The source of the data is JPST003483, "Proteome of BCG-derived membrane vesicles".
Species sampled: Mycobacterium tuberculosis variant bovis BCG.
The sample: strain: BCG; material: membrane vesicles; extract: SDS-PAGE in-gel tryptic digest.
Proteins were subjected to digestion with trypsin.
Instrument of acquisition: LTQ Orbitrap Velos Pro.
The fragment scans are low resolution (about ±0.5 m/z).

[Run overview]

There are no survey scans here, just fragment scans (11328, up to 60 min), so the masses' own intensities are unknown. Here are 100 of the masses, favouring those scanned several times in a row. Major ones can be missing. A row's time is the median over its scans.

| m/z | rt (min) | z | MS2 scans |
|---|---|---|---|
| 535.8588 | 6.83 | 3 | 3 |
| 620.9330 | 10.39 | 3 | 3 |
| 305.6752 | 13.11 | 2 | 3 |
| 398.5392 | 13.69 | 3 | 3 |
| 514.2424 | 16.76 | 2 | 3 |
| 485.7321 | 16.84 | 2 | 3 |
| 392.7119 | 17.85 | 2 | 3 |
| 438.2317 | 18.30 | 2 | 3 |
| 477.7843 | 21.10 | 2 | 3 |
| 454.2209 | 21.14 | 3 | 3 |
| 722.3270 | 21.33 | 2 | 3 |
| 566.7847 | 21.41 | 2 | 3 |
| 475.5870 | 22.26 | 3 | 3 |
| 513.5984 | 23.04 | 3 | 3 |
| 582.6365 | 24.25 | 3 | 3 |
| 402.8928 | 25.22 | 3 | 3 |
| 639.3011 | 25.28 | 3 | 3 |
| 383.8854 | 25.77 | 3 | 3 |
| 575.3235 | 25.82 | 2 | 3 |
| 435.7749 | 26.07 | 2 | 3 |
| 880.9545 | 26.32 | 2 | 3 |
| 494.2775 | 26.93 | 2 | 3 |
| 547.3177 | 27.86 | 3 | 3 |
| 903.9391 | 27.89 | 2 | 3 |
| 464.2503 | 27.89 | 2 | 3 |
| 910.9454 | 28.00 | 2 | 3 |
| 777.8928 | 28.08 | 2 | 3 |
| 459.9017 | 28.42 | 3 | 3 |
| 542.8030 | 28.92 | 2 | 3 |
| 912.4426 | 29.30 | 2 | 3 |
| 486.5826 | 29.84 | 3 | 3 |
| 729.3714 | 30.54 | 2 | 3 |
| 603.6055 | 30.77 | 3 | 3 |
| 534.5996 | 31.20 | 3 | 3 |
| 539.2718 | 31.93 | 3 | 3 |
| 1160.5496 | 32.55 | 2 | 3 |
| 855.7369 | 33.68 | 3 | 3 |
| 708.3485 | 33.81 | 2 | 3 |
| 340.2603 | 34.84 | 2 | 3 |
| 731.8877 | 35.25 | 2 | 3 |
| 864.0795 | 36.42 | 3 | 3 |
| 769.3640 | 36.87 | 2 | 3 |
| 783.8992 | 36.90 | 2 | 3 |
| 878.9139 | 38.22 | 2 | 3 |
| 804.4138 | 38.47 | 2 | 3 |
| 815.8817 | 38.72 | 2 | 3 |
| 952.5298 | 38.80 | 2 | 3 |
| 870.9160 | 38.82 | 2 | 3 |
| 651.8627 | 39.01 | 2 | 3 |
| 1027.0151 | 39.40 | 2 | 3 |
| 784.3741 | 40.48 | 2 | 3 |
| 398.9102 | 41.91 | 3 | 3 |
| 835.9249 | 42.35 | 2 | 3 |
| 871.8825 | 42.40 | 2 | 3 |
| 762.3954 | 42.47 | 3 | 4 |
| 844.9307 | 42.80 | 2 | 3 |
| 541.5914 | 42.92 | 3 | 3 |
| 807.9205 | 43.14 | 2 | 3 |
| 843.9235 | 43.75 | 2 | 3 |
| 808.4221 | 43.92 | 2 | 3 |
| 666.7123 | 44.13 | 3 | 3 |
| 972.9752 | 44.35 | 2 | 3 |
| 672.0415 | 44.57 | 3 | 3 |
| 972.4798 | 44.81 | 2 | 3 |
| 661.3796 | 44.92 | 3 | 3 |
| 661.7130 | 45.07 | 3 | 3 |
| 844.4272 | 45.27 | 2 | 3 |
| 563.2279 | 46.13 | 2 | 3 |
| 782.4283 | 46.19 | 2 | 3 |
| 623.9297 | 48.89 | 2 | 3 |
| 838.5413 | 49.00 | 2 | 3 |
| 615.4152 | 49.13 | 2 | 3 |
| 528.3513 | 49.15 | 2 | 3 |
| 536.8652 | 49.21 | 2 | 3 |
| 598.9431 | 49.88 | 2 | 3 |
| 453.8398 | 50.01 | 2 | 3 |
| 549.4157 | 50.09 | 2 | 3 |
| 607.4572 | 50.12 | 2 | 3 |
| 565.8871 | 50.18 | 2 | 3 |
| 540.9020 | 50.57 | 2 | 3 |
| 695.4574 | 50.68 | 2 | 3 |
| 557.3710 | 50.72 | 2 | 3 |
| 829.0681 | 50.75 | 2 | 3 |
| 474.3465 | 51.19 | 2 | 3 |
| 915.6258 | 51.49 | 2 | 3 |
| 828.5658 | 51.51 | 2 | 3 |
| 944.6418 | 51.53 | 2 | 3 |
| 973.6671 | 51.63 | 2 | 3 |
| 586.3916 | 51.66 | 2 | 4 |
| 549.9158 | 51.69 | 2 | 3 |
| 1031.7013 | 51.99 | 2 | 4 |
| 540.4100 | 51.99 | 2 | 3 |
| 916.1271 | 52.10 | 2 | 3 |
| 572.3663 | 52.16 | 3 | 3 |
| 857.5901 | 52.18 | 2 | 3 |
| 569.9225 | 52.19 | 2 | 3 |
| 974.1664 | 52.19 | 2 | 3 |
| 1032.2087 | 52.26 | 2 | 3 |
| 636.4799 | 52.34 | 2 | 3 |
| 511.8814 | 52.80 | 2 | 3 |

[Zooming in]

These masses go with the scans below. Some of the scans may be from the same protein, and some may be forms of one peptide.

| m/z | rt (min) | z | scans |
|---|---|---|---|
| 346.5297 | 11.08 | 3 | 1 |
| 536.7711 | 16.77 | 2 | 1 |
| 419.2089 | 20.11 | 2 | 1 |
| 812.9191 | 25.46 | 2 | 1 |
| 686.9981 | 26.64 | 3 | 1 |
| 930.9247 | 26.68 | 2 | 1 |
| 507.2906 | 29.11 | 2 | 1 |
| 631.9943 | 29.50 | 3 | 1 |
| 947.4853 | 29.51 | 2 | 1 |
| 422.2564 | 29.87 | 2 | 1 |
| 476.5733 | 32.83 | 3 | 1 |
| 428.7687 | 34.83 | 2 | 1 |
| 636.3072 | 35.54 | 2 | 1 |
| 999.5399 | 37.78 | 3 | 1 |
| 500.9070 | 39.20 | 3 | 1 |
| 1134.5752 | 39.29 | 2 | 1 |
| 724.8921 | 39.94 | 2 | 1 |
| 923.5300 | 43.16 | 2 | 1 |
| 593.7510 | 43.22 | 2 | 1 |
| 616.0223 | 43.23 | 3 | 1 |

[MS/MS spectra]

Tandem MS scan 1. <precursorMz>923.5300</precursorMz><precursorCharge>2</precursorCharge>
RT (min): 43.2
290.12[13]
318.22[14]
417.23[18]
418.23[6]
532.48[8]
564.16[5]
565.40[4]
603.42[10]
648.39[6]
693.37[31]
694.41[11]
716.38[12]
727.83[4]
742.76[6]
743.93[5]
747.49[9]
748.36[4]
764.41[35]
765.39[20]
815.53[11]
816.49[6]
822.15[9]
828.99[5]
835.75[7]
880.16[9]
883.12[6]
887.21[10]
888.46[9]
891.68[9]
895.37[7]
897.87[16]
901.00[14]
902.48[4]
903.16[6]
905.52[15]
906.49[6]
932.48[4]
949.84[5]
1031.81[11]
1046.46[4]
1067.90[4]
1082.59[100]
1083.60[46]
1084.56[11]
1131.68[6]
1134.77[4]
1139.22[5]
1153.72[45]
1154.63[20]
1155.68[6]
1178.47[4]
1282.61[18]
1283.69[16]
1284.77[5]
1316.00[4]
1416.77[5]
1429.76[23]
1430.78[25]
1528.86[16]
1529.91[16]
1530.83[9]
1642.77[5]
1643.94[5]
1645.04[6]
Proposed peptide: [Carbamidomethyl]-FIVFEAPAVVLATGGIGK (confidence 75%) / other (confidence 25%)
From: Succinate dehydrogenase (sdhA_1, A0A045J128), if the peptide is right
Assigned peaks:
a2	290.12
b2	318.22
b3	417.23
b3 M+1	418.23
y6	532.48
y7	603.42
b5	693.37
b5 M+1	694.41
y8	716.38
b6	764.41
b6 M+1	765.39
y9	815.53
y9 M+1	816.49
b8	932.48
y12	1082.59
y12 M+1	1083.60
y13	1153.72
y13 M+1	1154.63
y14	1282.61
y14 M+1	1283.69
y15	1429.76
y15 M+1	1430.78
y16	1528.86
b15	1529.91
b15 M+1	1530.83

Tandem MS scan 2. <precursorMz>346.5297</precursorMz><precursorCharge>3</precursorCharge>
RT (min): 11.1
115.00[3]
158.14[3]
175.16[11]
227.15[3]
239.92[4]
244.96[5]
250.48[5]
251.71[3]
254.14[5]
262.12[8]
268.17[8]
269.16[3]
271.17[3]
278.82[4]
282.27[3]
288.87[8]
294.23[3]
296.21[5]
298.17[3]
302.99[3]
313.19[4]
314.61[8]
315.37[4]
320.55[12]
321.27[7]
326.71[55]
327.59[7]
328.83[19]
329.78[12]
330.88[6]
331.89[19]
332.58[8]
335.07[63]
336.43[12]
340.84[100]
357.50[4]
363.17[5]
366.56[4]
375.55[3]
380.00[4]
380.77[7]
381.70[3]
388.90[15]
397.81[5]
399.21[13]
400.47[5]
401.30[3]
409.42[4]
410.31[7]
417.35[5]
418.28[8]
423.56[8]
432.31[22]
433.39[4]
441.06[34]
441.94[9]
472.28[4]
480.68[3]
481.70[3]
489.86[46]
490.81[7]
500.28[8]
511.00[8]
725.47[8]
Proposed peptide: RRPQTHSR (confidence 99%)
From: Putative mutator protein MutT4 (mutT4, P9WIX7)
Assigned peaks:
y1-NH3	158.14
y1	175.16
y2	262.12
b2-NH3	296.21
b2	313.19
b5^2	320.55
precursor-H2O^3	340.84
y6^2	363.17
b6^2	388.90
y3	399.21
b3	410.31
b7^2 or y7-H2O^2	432.31
y7^2	441.06
y4	500.28
y6	725.47

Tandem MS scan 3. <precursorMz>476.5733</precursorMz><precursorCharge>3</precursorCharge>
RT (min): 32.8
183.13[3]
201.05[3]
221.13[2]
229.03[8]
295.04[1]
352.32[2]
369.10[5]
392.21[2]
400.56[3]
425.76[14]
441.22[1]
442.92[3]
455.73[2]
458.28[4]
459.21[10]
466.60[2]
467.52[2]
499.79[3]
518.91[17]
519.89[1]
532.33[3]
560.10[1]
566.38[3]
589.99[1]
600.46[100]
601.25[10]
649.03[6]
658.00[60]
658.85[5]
Proposed peptide: IDYWFVTDGRR (confidence 99%)
From: Putative mutator protein MutT4 (mutT4, P9WIX7)
Assigned peaks:
a2	201.05
b2	229.03
y6^2	352.32
b3	392.21
y7^2	425.76
y8^2	518.91
y9^2	600.46
y10^2	658.00

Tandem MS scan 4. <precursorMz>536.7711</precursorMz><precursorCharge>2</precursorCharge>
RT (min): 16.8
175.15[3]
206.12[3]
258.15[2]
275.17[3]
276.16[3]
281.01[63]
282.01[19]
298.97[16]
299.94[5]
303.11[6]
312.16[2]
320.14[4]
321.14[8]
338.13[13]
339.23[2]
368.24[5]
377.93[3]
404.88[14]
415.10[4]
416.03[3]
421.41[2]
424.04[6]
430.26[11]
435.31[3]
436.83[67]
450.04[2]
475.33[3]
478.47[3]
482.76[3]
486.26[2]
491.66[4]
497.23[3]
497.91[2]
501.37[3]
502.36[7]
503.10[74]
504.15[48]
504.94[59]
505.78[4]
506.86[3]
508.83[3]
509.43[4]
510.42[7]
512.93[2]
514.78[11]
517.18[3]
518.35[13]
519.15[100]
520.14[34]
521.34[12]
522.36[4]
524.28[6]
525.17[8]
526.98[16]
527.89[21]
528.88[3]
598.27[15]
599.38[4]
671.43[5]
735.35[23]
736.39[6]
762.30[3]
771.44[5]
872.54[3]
Proposed peptide: TVHHYLM[Oxidation]R (confidence 99%)
From: Putative mutator protein MutT4 (mutT4, P9WIX7)
Assigned peaks:
y1	175.15
b3-H2O	320.14
b3-NH3	321.14
b3	338.13
y3	435.31
y6^2	436.83
b4	475.33
precursor-H2O^2	527.89
y4	598.27
y4 M+1	599.38
y5	735.35
y5 M+1	736.39
y6	872.54

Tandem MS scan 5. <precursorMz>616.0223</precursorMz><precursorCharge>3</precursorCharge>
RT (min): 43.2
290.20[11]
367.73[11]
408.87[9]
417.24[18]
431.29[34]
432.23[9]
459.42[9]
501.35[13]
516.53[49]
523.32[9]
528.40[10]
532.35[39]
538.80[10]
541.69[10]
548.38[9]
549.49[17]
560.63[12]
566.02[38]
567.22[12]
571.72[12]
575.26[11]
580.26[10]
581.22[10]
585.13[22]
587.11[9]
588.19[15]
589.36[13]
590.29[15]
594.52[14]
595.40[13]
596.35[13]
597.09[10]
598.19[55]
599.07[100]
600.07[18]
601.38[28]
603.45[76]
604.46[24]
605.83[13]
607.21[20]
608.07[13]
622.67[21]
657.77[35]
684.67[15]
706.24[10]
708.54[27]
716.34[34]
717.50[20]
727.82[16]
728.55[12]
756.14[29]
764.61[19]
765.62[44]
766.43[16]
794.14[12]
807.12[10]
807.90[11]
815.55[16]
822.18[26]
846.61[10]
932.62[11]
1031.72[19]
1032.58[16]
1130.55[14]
Proposed peptide: [Carbamidomethyl]-FIVFEAPAVVLATGGIGK (confidence 35%) / other (confidence 65%)
From: Succinate dehydrogenase (sdhA_1, A0A045J128), if the peptide is right
Assigned peaks:
a2	290.20
b3	417.24
y5	431.29
y5 M+1	432.23
b9^2	516.53
y6	532.35
b10^2	566.02
y7	603.45
y7 M+1	604.46
b11^2	622.67
b12^2	657.77
b13^2	708.54
y8	716.34
y8 M+1	717.50
y9	815.55
b8	932.62
b9	1031.72
b10	1130.55

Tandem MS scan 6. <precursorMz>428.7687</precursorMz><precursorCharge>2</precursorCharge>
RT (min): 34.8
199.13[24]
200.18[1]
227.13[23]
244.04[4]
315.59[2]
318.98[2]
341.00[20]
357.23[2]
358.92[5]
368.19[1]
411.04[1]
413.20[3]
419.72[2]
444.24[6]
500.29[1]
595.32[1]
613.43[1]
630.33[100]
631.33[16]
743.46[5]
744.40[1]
Proposed peptide: LLWSLPK (confidence 99%)
From: Putative mutator protein MutT4 (mutT4, P9WIX7)
Assigned peaks:
a2	199.13
b2	227.13
y2	244.04
y3	357.23
b3	413.20
precursor-H2O^2	419.72
y4	444.24
b4	500.29
b5-H2O	595.32
y5	630.33
y5 M+1	631.33
y6	743.46
y6 M+1	744.40

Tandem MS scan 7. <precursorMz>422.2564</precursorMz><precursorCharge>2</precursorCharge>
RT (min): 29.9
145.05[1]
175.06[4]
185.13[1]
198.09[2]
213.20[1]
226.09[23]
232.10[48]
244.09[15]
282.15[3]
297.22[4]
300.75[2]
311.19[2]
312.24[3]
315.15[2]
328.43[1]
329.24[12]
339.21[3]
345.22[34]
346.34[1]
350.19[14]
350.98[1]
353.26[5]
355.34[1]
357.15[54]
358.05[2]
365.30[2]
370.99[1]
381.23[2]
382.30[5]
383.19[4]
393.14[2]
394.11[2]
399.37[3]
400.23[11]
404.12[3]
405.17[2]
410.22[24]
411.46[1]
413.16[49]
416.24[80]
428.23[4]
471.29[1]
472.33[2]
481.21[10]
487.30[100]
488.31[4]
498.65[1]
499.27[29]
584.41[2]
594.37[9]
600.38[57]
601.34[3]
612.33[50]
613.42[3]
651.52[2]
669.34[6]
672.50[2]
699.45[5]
Proposed peptide: GSVLAALGR (confidence 99%)
From: Putative mutator protein MutT4 (mutT4, P9WIX7)
Assigned peaks:
y1	175.06
b3-H2O	226.09
y2	232.10
b3	244.09
a4	329.24
b4-H2O	339.21
y3	345.22
y7^2	350.19
b4	357.15
b4 M+1	358.05
a5	400.23
b5-H2O	410.22
precursor-H2O^2	413.16
y4	416.24
b5	428.23
b6-H2O	481.21
y5	487.30
y5 M+1	488.31
b6	499.27
b7-H2O	594.37
y6	600.38
y6 M+1	601.34
b7	612.33
b7 M+1	613.42
b8	669.34
y7	699.45

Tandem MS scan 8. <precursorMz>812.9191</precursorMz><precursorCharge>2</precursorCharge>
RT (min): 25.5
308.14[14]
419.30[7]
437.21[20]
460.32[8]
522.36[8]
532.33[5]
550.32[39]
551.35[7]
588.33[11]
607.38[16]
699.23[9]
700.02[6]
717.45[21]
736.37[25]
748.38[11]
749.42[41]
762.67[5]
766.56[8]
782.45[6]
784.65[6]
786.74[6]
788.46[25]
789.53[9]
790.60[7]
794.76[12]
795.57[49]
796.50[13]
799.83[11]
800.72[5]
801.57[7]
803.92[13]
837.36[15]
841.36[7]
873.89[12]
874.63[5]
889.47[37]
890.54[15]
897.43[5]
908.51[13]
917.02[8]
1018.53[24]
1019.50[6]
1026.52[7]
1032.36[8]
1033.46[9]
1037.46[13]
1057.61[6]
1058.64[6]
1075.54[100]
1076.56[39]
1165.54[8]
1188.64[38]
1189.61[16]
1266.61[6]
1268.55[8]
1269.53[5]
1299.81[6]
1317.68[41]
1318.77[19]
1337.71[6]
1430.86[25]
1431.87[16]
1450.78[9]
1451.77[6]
Proposed peptide: GHIELGETAEQTAIR (confidence 99%)
From: Putative mutator protein MutT4 (mutT4, P9WIX7)
Assigned peaks:
b3	308.14
b4-H2O	419.30
b4	437.21
y4	460.32
a5	522.36
b5-H2O	532.33
b5	550.32
b5 M+1	551.35
y5	588.33
b6	607.38
y6	717.45
b7	736.37
y14^2	784.65
y7	788.46
y7 M+1	789.53
precursor-H2O^2	803.92
b8	837.36
y8	889.47
y8 M+1	890.54
b9	908.51
y9	1018.53
b10	1037.46
y10-H2O	1057.61
y10-NH3	1058.64
y10	1075.54
y10 M+1	1076.56
b11	1165.54
y11	1188.64
y11 M+1	1189.61
b12	1266.61
y12-H2O	1299.81
y12	1317.68
y12 M+1	1318.77
b13	1337.71
y13	1430.86
y13 M+1	1431.87
b14	1450.78
b14 M+1	1451.77

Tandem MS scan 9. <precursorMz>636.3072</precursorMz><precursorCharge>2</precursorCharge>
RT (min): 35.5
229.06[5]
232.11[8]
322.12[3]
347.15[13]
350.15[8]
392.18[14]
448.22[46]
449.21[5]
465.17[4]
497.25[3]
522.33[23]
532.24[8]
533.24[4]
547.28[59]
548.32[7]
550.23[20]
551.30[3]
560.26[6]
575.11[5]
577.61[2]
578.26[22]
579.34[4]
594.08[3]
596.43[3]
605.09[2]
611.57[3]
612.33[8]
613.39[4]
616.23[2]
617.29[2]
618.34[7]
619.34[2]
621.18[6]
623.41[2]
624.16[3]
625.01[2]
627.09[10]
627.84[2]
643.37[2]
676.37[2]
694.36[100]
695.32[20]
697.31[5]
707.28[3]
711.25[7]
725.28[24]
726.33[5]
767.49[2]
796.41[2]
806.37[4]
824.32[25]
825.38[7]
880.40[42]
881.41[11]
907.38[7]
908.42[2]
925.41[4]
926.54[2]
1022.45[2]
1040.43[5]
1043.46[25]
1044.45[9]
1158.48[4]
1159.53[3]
Against scan 3, the neutral mass is about 156.10 Da lighter. Shared peaks include that scan's b2 and b3. Shifted by that mass, divided by the ion's charge: that scan's y9^2 to 522.33 (y8^2 here).
Proposed peptide: IDYWFVTDGR (confidence 99%)
From: Putative mutator protein MutT4 (mutT4, P9WIX7)
Assigned peaks:
b2	229.06
y2	232.11
y3	347.15
b3	392.18
y4	448.22
y4 M+1	449.21
y8^2	522.33
y5	547.28
y5 M+1	548.32
a4	550.23
b4-H2O	560.26
b4	578.26
b4 M+1	579.34
precursor-H2O^2	627.09
y6-H2O	676.37
y6	694.36
y6 M+1	695.32
a5	697.31
b5-H2O	707.28
b5	725.28
b5 M+1	726.33
a6	796.41
b6-H2O	806.37
b6	824.32
b6 M+1	825.38
y7	880.40
y7 M+1	881.41
b7-H2O	907.38
b7	925.41
b7 M+1	926.54
b8-H2O	1022.45
b8	1040.43
y8	1043.46
y8 M+1	1044.45
y9	1158.48
y9 M+1	1159.53

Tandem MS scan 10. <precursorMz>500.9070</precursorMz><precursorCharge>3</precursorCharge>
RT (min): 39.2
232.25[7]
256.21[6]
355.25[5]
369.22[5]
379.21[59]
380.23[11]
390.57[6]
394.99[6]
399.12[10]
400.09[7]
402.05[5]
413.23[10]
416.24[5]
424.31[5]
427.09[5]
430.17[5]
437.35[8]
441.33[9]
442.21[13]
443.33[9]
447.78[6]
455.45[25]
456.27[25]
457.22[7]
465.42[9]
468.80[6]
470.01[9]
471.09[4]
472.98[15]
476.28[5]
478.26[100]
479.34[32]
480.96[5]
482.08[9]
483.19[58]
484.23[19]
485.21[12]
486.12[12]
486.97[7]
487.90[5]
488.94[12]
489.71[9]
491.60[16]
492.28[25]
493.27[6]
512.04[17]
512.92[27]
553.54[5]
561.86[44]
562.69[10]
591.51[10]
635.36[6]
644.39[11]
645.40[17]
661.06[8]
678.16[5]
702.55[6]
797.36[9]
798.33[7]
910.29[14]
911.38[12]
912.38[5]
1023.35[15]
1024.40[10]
Proposed peptide: unassigned

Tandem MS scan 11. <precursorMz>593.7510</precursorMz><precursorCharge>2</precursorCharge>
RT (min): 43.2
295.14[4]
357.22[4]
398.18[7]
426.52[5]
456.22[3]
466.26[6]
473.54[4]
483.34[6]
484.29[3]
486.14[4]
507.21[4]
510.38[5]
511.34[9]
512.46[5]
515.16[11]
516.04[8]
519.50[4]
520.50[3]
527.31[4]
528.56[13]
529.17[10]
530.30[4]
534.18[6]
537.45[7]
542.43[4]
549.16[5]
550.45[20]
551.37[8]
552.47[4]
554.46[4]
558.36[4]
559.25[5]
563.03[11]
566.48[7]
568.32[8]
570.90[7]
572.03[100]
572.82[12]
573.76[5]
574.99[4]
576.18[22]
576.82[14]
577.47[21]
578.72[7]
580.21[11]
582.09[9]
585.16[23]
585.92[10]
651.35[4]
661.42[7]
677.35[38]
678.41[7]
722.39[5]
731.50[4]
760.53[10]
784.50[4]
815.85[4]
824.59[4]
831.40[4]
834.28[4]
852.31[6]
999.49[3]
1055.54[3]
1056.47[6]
Proposed peptide: AGIDGIAAEFGL + an iron(III) ion in place of three protons (+52.911 Da) (site open) (confidence 35%) / other (confidence 65%)
From: Enoyl-CoA hydratase EchA3 (echA3, A0A2I7W4I2), if the peptide is right
Assigned peaks:
b6	580.21
b7	651.35
b8	722.39
b11	1055.54

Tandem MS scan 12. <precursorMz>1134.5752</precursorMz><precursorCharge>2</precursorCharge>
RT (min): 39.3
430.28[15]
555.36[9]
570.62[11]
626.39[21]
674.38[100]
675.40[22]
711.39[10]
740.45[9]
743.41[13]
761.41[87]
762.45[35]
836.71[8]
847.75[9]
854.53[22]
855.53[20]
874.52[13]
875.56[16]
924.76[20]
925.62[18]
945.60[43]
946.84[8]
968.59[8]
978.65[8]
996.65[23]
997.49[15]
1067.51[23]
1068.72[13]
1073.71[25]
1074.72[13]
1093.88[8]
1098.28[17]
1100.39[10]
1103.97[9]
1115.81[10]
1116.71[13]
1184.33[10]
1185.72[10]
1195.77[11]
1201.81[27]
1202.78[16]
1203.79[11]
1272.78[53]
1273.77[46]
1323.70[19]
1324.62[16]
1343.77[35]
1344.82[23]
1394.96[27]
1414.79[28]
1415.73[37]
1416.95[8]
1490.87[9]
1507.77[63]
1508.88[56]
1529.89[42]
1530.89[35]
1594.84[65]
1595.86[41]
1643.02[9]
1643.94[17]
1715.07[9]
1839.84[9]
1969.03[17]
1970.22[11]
Proposed peptide: PAVSAEAIDAAAQQALSPFEGPK (confidence 99%)
From: Succinate dehydrogenase (sdhA_1, A0A045J128)
Assigned peaks:
y4	430.28
b6	555.36
b7	626.39
y6	674.38
y6 M+1	675.40
a8	711.39
y7-H2O	743.41
y7	761.41
y7 M+1	762.45
b9-H2O	836.71
b9	854.53
y8	874.52
y9	945.60
a11	968.59
b11-H2O	978.65
b11	996.65
b11 M+1	997.49
b12	1067.51
y10	1073.71
y10 M+1	1074.72
b13	1195.77
y11	1201.81
y11 M+1	1202.78
y12	1272.78
y12 M+1	1273.77
b14	1323.70
b14 M+1	1324.62
y13	1343.77
y13 M+1	1344.82
b15	1394.96
y14	1414.79
b16-NH3	1490.87
b16	1507.77
b16 M+1	1508.88
y15	1529.89
y15 M+1	1530.89
b17	1594.84
b17 M+1	1595.86
y16	1643.02

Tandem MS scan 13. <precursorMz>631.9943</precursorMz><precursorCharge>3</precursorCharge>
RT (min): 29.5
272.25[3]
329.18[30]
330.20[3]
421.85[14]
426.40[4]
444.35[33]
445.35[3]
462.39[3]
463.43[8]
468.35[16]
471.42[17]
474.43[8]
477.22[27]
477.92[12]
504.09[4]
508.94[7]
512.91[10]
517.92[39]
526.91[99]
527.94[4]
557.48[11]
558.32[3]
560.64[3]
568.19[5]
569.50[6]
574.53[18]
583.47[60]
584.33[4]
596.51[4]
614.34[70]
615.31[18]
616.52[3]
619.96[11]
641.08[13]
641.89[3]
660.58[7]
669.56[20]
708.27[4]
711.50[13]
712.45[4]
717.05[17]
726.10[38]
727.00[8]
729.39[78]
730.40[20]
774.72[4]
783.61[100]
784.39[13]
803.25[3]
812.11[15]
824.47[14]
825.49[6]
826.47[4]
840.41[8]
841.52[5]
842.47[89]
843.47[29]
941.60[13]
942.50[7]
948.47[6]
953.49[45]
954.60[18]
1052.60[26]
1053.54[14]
Proposed peptide: TVHETSAGGLVIDGIDGPR (confidence 99%)
From: Putative mutator protein MutT4 (mutT4, P9WIX7)
Assigned peaks:
y2	272.25
y3	329.18
y8^2	421.85
y4	444.35
y4 M+1	445.35
b10-H2O^2	468.35
y9^2	471.42
b10^2	477.22
b11-H2O^2	517.92
b11^2	526.91
b5	568.19
b12-H2O^2	574.53
b12^2	583.47
y6	614.34
y6 M+1	615.31
b13^2	641.08
b14^2	669.56
b7-H2O	708.27
b15-H2O^2	717.05
b15^2	726.10
y7	729.39
y7 M+1	730.40
b16^2	783.61
b17^2	812.11
y8-H2O	824.47
b9	840.41
b9 M+1	841.52
y8	842.47
y8 M+1	843.47
y9	941.60
y9 M+1	942.50
b10	953.49
b10 M+1	954.60
b11	1052.60
b11 M+1	1053.54

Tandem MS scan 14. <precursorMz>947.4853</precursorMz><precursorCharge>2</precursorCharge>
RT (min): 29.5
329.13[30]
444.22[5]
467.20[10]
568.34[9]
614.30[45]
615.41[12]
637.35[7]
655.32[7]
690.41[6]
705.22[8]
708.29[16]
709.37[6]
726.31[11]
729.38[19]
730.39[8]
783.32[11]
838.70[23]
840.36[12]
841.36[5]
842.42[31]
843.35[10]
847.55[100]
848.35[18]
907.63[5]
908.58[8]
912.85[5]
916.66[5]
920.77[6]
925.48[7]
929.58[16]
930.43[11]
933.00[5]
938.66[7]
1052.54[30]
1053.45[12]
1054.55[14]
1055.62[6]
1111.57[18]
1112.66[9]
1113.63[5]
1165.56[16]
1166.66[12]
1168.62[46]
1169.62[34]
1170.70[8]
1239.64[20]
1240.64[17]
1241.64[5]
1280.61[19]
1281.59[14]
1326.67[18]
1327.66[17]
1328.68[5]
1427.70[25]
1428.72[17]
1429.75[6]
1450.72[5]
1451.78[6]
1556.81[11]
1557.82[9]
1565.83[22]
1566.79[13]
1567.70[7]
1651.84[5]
The same neutral mass as scan 13, at another charge and at about the same time. The peaks in common include scan 13's b5, b9, b11, y3, y4, y6, y7 and y8.
Proposed peptide: TVHETSAGGLVIDGIDGPR (confidence 99%)
From: Putative mutator protein MutT4 (mutT4, P9WIX7)
Assigned peaks:
y3	329.13
y4	444.22
b4	467.20
b5	568.34
y6	614.30
y6 M+1	615.41
b6-H2O	637.35
b6	655.32
b7-H2O	708.29
b7-H2O M+1	709.37
b7	726.31
y7	729.38
y7 M+1	730.39
b8	783.32
b9	840.36
b9 M+1	841.36
y8	842.42
y8 M+1	843.35
y17^2	847.55
a10	925.48
precursor-H2O^2	938.66
b11	1052.54
b11 M+1	1053.45
y10	1054.55
y10 M+1	1055.62
y11	1111.57
y11 M+1	1112.66
b12	1165.56
b12 M+1	1166.66
y12	1168.62
y12 M+1	1169.62
y13	1239.64
y13 M+1	1240.64
b13	1280.61
b13 M+1	1281.59
y14	1326.67
y14 M+1	1327.66
y15	1427.70
y15 M+1	1428.72
b15	1450.72
y16	1556.81
y16 M+1	1557.82
b16	1565.83
b16 M+1	1566.79

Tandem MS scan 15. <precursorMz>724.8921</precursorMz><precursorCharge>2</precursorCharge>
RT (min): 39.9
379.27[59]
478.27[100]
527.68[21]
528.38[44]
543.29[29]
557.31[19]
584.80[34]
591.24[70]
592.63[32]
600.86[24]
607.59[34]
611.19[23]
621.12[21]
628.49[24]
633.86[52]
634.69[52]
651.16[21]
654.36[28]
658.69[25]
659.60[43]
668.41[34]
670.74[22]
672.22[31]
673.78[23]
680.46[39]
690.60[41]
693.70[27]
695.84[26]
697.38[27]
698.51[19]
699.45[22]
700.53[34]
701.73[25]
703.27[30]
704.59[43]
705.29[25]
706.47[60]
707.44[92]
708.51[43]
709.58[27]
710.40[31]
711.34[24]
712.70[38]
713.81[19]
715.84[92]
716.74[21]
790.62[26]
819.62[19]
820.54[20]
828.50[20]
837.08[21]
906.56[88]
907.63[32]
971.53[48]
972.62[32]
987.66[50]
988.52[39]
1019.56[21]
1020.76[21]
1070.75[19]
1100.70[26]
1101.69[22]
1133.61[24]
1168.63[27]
Proposed peptide: LGGN[Deamidated]SLSDLLVFGR (confidence 95%)
From: Succinate dehydrogenase (sdhA_1, A0A045J128)
Assigned peaks:
y3	379.27
y4	478.27
b6	543.29
y13^2	668.41
y6	704.59
precursor-H2O^2	715.84
y7	819.62
y8	906.56
y8 M+1	907.63
b10	971.53
b10 M+1	972.62
y9	1019.56
b11	1070.75

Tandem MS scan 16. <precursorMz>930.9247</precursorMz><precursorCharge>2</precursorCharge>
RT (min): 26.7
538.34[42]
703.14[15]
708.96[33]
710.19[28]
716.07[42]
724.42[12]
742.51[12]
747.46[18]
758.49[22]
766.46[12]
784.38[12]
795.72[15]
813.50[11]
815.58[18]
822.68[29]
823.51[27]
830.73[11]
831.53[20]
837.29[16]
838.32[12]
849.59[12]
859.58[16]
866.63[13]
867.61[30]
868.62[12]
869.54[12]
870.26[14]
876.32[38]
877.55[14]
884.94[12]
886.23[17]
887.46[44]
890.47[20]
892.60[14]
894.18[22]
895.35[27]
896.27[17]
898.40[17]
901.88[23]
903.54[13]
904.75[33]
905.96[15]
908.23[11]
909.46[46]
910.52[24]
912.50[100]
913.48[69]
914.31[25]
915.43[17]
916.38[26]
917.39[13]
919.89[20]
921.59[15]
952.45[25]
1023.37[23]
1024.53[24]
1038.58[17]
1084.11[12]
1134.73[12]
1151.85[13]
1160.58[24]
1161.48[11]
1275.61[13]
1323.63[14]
Proposed peptide: SLQQEDHAELGDYEAR (confidence 99%)
From: Succinate dehydrogenase (sdhA_1, A0A045J128)
Assigned peaks:
y4	538.34
y15^2	887.46
b8	909.46
b8 M+1	910.52
y8	952.45
y9	1023.37
b9	1038.58
y10	1160.58
y10 M+1	1161.48
y11	1275.61
b12	1323.63

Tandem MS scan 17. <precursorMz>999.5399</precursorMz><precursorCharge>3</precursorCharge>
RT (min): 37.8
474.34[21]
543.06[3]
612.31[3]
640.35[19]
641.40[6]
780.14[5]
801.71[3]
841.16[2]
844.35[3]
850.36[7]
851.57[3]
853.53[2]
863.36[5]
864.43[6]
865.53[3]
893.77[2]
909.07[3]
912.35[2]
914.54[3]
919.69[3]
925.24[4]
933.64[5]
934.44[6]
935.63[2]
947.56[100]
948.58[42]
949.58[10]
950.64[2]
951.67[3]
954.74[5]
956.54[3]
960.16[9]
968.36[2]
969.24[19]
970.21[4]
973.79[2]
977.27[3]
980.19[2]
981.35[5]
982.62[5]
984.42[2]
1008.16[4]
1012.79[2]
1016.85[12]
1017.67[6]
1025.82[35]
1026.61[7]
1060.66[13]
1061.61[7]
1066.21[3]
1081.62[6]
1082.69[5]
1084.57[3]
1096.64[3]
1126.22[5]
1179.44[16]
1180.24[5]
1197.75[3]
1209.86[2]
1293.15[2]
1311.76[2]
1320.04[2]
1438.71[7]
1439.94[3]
Proposed peptide: LAEVADELIDKLQSDGPAALPPLPPSSPR (confidence 90%)
From: Putative mutator protein MutT4 (mutT4, P9WIX7)
Assigned peaks:
y9^2	474.34
y6	640.35
y6 M+1	641.40
b18^2	933.64
y9	947.56
y9 M+1	948.58
b19-H2O^2	960.16
b19^2	969.24
b20-H2O^2 or b20-NH3^2	1016.85
b20^2	1025.82
y10	1060.66
y10 M+1	1061.61
b23^2	1179.44
b11	1197.75
b13	1438.71

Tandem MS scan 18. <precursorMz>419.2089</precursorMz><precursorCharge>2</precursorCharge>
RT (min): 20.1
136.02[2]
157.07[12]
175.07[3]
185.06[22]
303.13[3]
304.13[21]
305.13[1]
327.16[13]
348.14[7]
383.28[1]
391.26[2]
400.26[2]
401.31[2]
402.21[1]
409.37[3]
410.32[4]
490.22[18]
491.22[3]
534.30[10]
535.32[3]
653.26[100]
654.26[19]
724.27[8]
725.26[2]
Proposed peptide: LAYADER (confidence 99%)
From: Putative mutator protein MutT4 (mutT4, P9WIX7)
Assigned peaks:
immonium Y	136.02
a2 or y1-H2O	157.07
y1	175.07
b2	185.06
y2	304.13
y5^2	327.16
b3	348.14
a4	391.26
precursor-H2O^2	410.32
y4	490.22
y4 M+1	491.22
b5	534.30
b5 M+1	535.32
y5	653.26
y5 M+1	654.26
y6	724.27
y6 M+1	725.26

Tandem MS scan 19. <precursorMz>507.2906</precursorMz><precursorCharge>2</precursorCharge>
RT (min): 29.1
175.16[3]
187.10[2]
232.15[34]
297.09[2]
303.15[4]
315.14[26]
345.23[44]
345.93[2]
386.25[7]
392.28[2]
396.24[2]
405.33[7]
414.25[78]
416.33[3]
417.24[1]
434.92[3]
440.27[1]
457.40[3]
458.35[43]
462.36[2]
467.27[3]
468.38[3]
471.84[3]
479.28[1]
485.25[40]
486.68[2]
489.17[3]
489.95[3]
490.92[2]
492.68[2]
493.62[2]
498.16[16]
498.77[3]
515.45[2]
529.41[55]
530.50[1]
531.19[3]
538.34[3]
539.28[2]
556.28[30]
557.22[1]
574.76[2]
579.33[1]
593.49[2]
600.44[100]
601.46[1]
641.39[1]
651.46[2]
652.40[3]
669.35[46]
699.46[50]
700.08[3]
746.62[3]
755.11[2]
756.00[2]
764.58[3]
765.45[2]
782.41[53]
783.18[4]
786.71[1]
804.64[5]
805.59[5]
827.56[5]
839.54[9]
Proposed peptide: DAQVAALIGR (confidence 99%)
From: Putative mutator protein MutT4 (mutT4, P9WIX7)
Assigned peaks:
y1	175.16
b2	187.10
y2	232.15
b3	315.14
y3	345.23
a4	386.25
b4-H2O	396.24
b4	414.25
y4	458.35
b5-H2O	467.27
b5	485.25
precursor-H2O^2	498.16
y5	529.41
y5 M+1	530.50
b6-H2O	538.34
b6	556.28
b6 M+1	557.22
y6	600.44
y6 M+1	601.46
b7-NH3	652.40
b7	669.35
y7	699.46
b8	782.41
y8	827.56
b9	839.54

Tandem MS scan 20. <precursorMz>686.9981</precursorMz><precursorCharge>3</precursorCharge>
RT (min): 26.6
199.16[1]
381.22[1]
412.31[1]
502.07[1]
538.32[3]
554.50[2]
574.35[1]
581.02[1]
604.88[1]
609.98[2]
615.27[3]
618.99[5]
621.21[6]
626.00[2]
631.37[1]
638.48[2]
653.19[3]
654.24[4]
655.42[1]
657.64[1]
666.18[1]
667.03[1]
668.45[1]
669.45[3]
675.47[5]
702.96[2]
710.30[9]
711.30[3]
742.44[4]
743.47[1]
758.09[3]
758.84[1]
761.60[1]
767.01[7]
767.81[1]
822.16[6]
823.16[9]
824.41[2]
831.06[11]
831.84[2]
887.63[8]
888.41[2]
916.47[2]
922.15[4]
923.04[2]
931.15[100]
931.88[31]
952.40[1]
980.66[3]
Proposed peptide: VVSLQQEDHAELGDYEAR (confidence 99%)
From: Succinate dehydrogenase (sdhA_1, A0A045J128)
Assigned peaks:
y4	538.32
b11^2	618.99
y5	653.19
b12^2	675.47
y6	710.30
y6 M+1	711.30
y13^2	767.01
y7	823.16
y14^2	831.06
y15^2	887.63
y16^2	931.15
y17^2	980.66

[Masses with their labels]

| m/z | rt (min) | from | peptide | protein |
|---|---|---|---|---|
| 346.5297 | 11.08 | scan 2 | RRPQTHSR | mutT4 |
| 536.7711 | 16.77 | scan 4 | TVHHYLM[Oxidation]R | mutT4 |
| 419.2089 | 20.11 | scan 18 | LAYADER | mutT4 |
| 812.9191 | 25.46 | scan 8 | GHIELGETAEQTAIR | mutT4 |
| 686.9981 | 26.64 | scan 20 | VVSLQQEDHAELGDYEAR | Succinate dehydrogenase (A0A045J128) |
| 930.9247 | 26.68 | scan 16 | SLQQEDHAELGDYEAR | Succinate dehydrogenase (A0A045J128) |
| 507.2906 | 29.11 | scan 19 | DAQVAALIGR | mutT4 |
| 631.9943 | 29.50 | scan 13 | TVHETSAGGLVIDGIDGPR | mutT4 |
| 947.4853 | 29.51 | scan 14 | TVHETSAGGLVIDGIDGPR | mutT4 |
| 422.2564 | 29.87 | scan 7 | GSVLAALGR | mutT4 |
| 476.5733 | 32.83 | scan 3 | IDYWFVTDGRR | mutT4 |
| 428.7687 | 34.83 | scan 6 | LLWSLPK | mutT4 |
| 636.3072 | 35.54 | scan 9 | IDYWFVTDGR | mutT4 |
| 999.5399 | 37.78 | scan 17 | LAEVADELIDKLQSDGPAALPPLPPSSPR | mutT4 |
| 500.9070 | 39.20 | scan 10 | no label | - |
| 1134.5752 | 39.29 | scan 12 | PAVSAEAIDAAAQQALSPFEGPK | Succinate dehydrogenase (A0A045J128) |
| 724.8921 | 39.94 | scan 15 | LGGN[Deamidated]SLSDLLVFGR | Succinate dehydrogenase (A0A045J128) |
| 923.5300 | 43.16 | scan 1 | [Carbamidomethyl]-FIVFEAPAVVLATGGIGK (uncertain) | Succinate dehydrogenase (A0A045J128), if the peptide is right |
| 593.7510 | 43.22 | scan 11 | AGIDGIAAEFGL with an iron(III) ion in place of three protons (+52.911 Da); the site is not settled (only a guess) | echA3, if the peptide is right |
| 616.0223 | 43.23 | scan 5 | [Carbamidomethyl]-FIVFEAPAVVLATGGIGK (only a guess) | Succinate dehydrogenase (A0A045J128), if the peptide is right |

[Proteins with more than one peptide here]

- Scans 2, 3, 4, 6, 7, 8, 9, 13, 14, 17, 18 and 19: 11 peptides of Putative mutator protein MutT4 (mutT4, P9WIX7). These scans cover residues 61-89, 96-117, 127-146, 150-157, 185-191 and 193-229 of its 248 residues.
- Scans 12, 15, 16 and 20: 4 peptides of Succinate dehydrogenase (sdhA_1, A0A045J128). These scans cover residues 148-165, 424-437 and 454-476 of its 646 residues. Scans 1 and 5 may belong here too.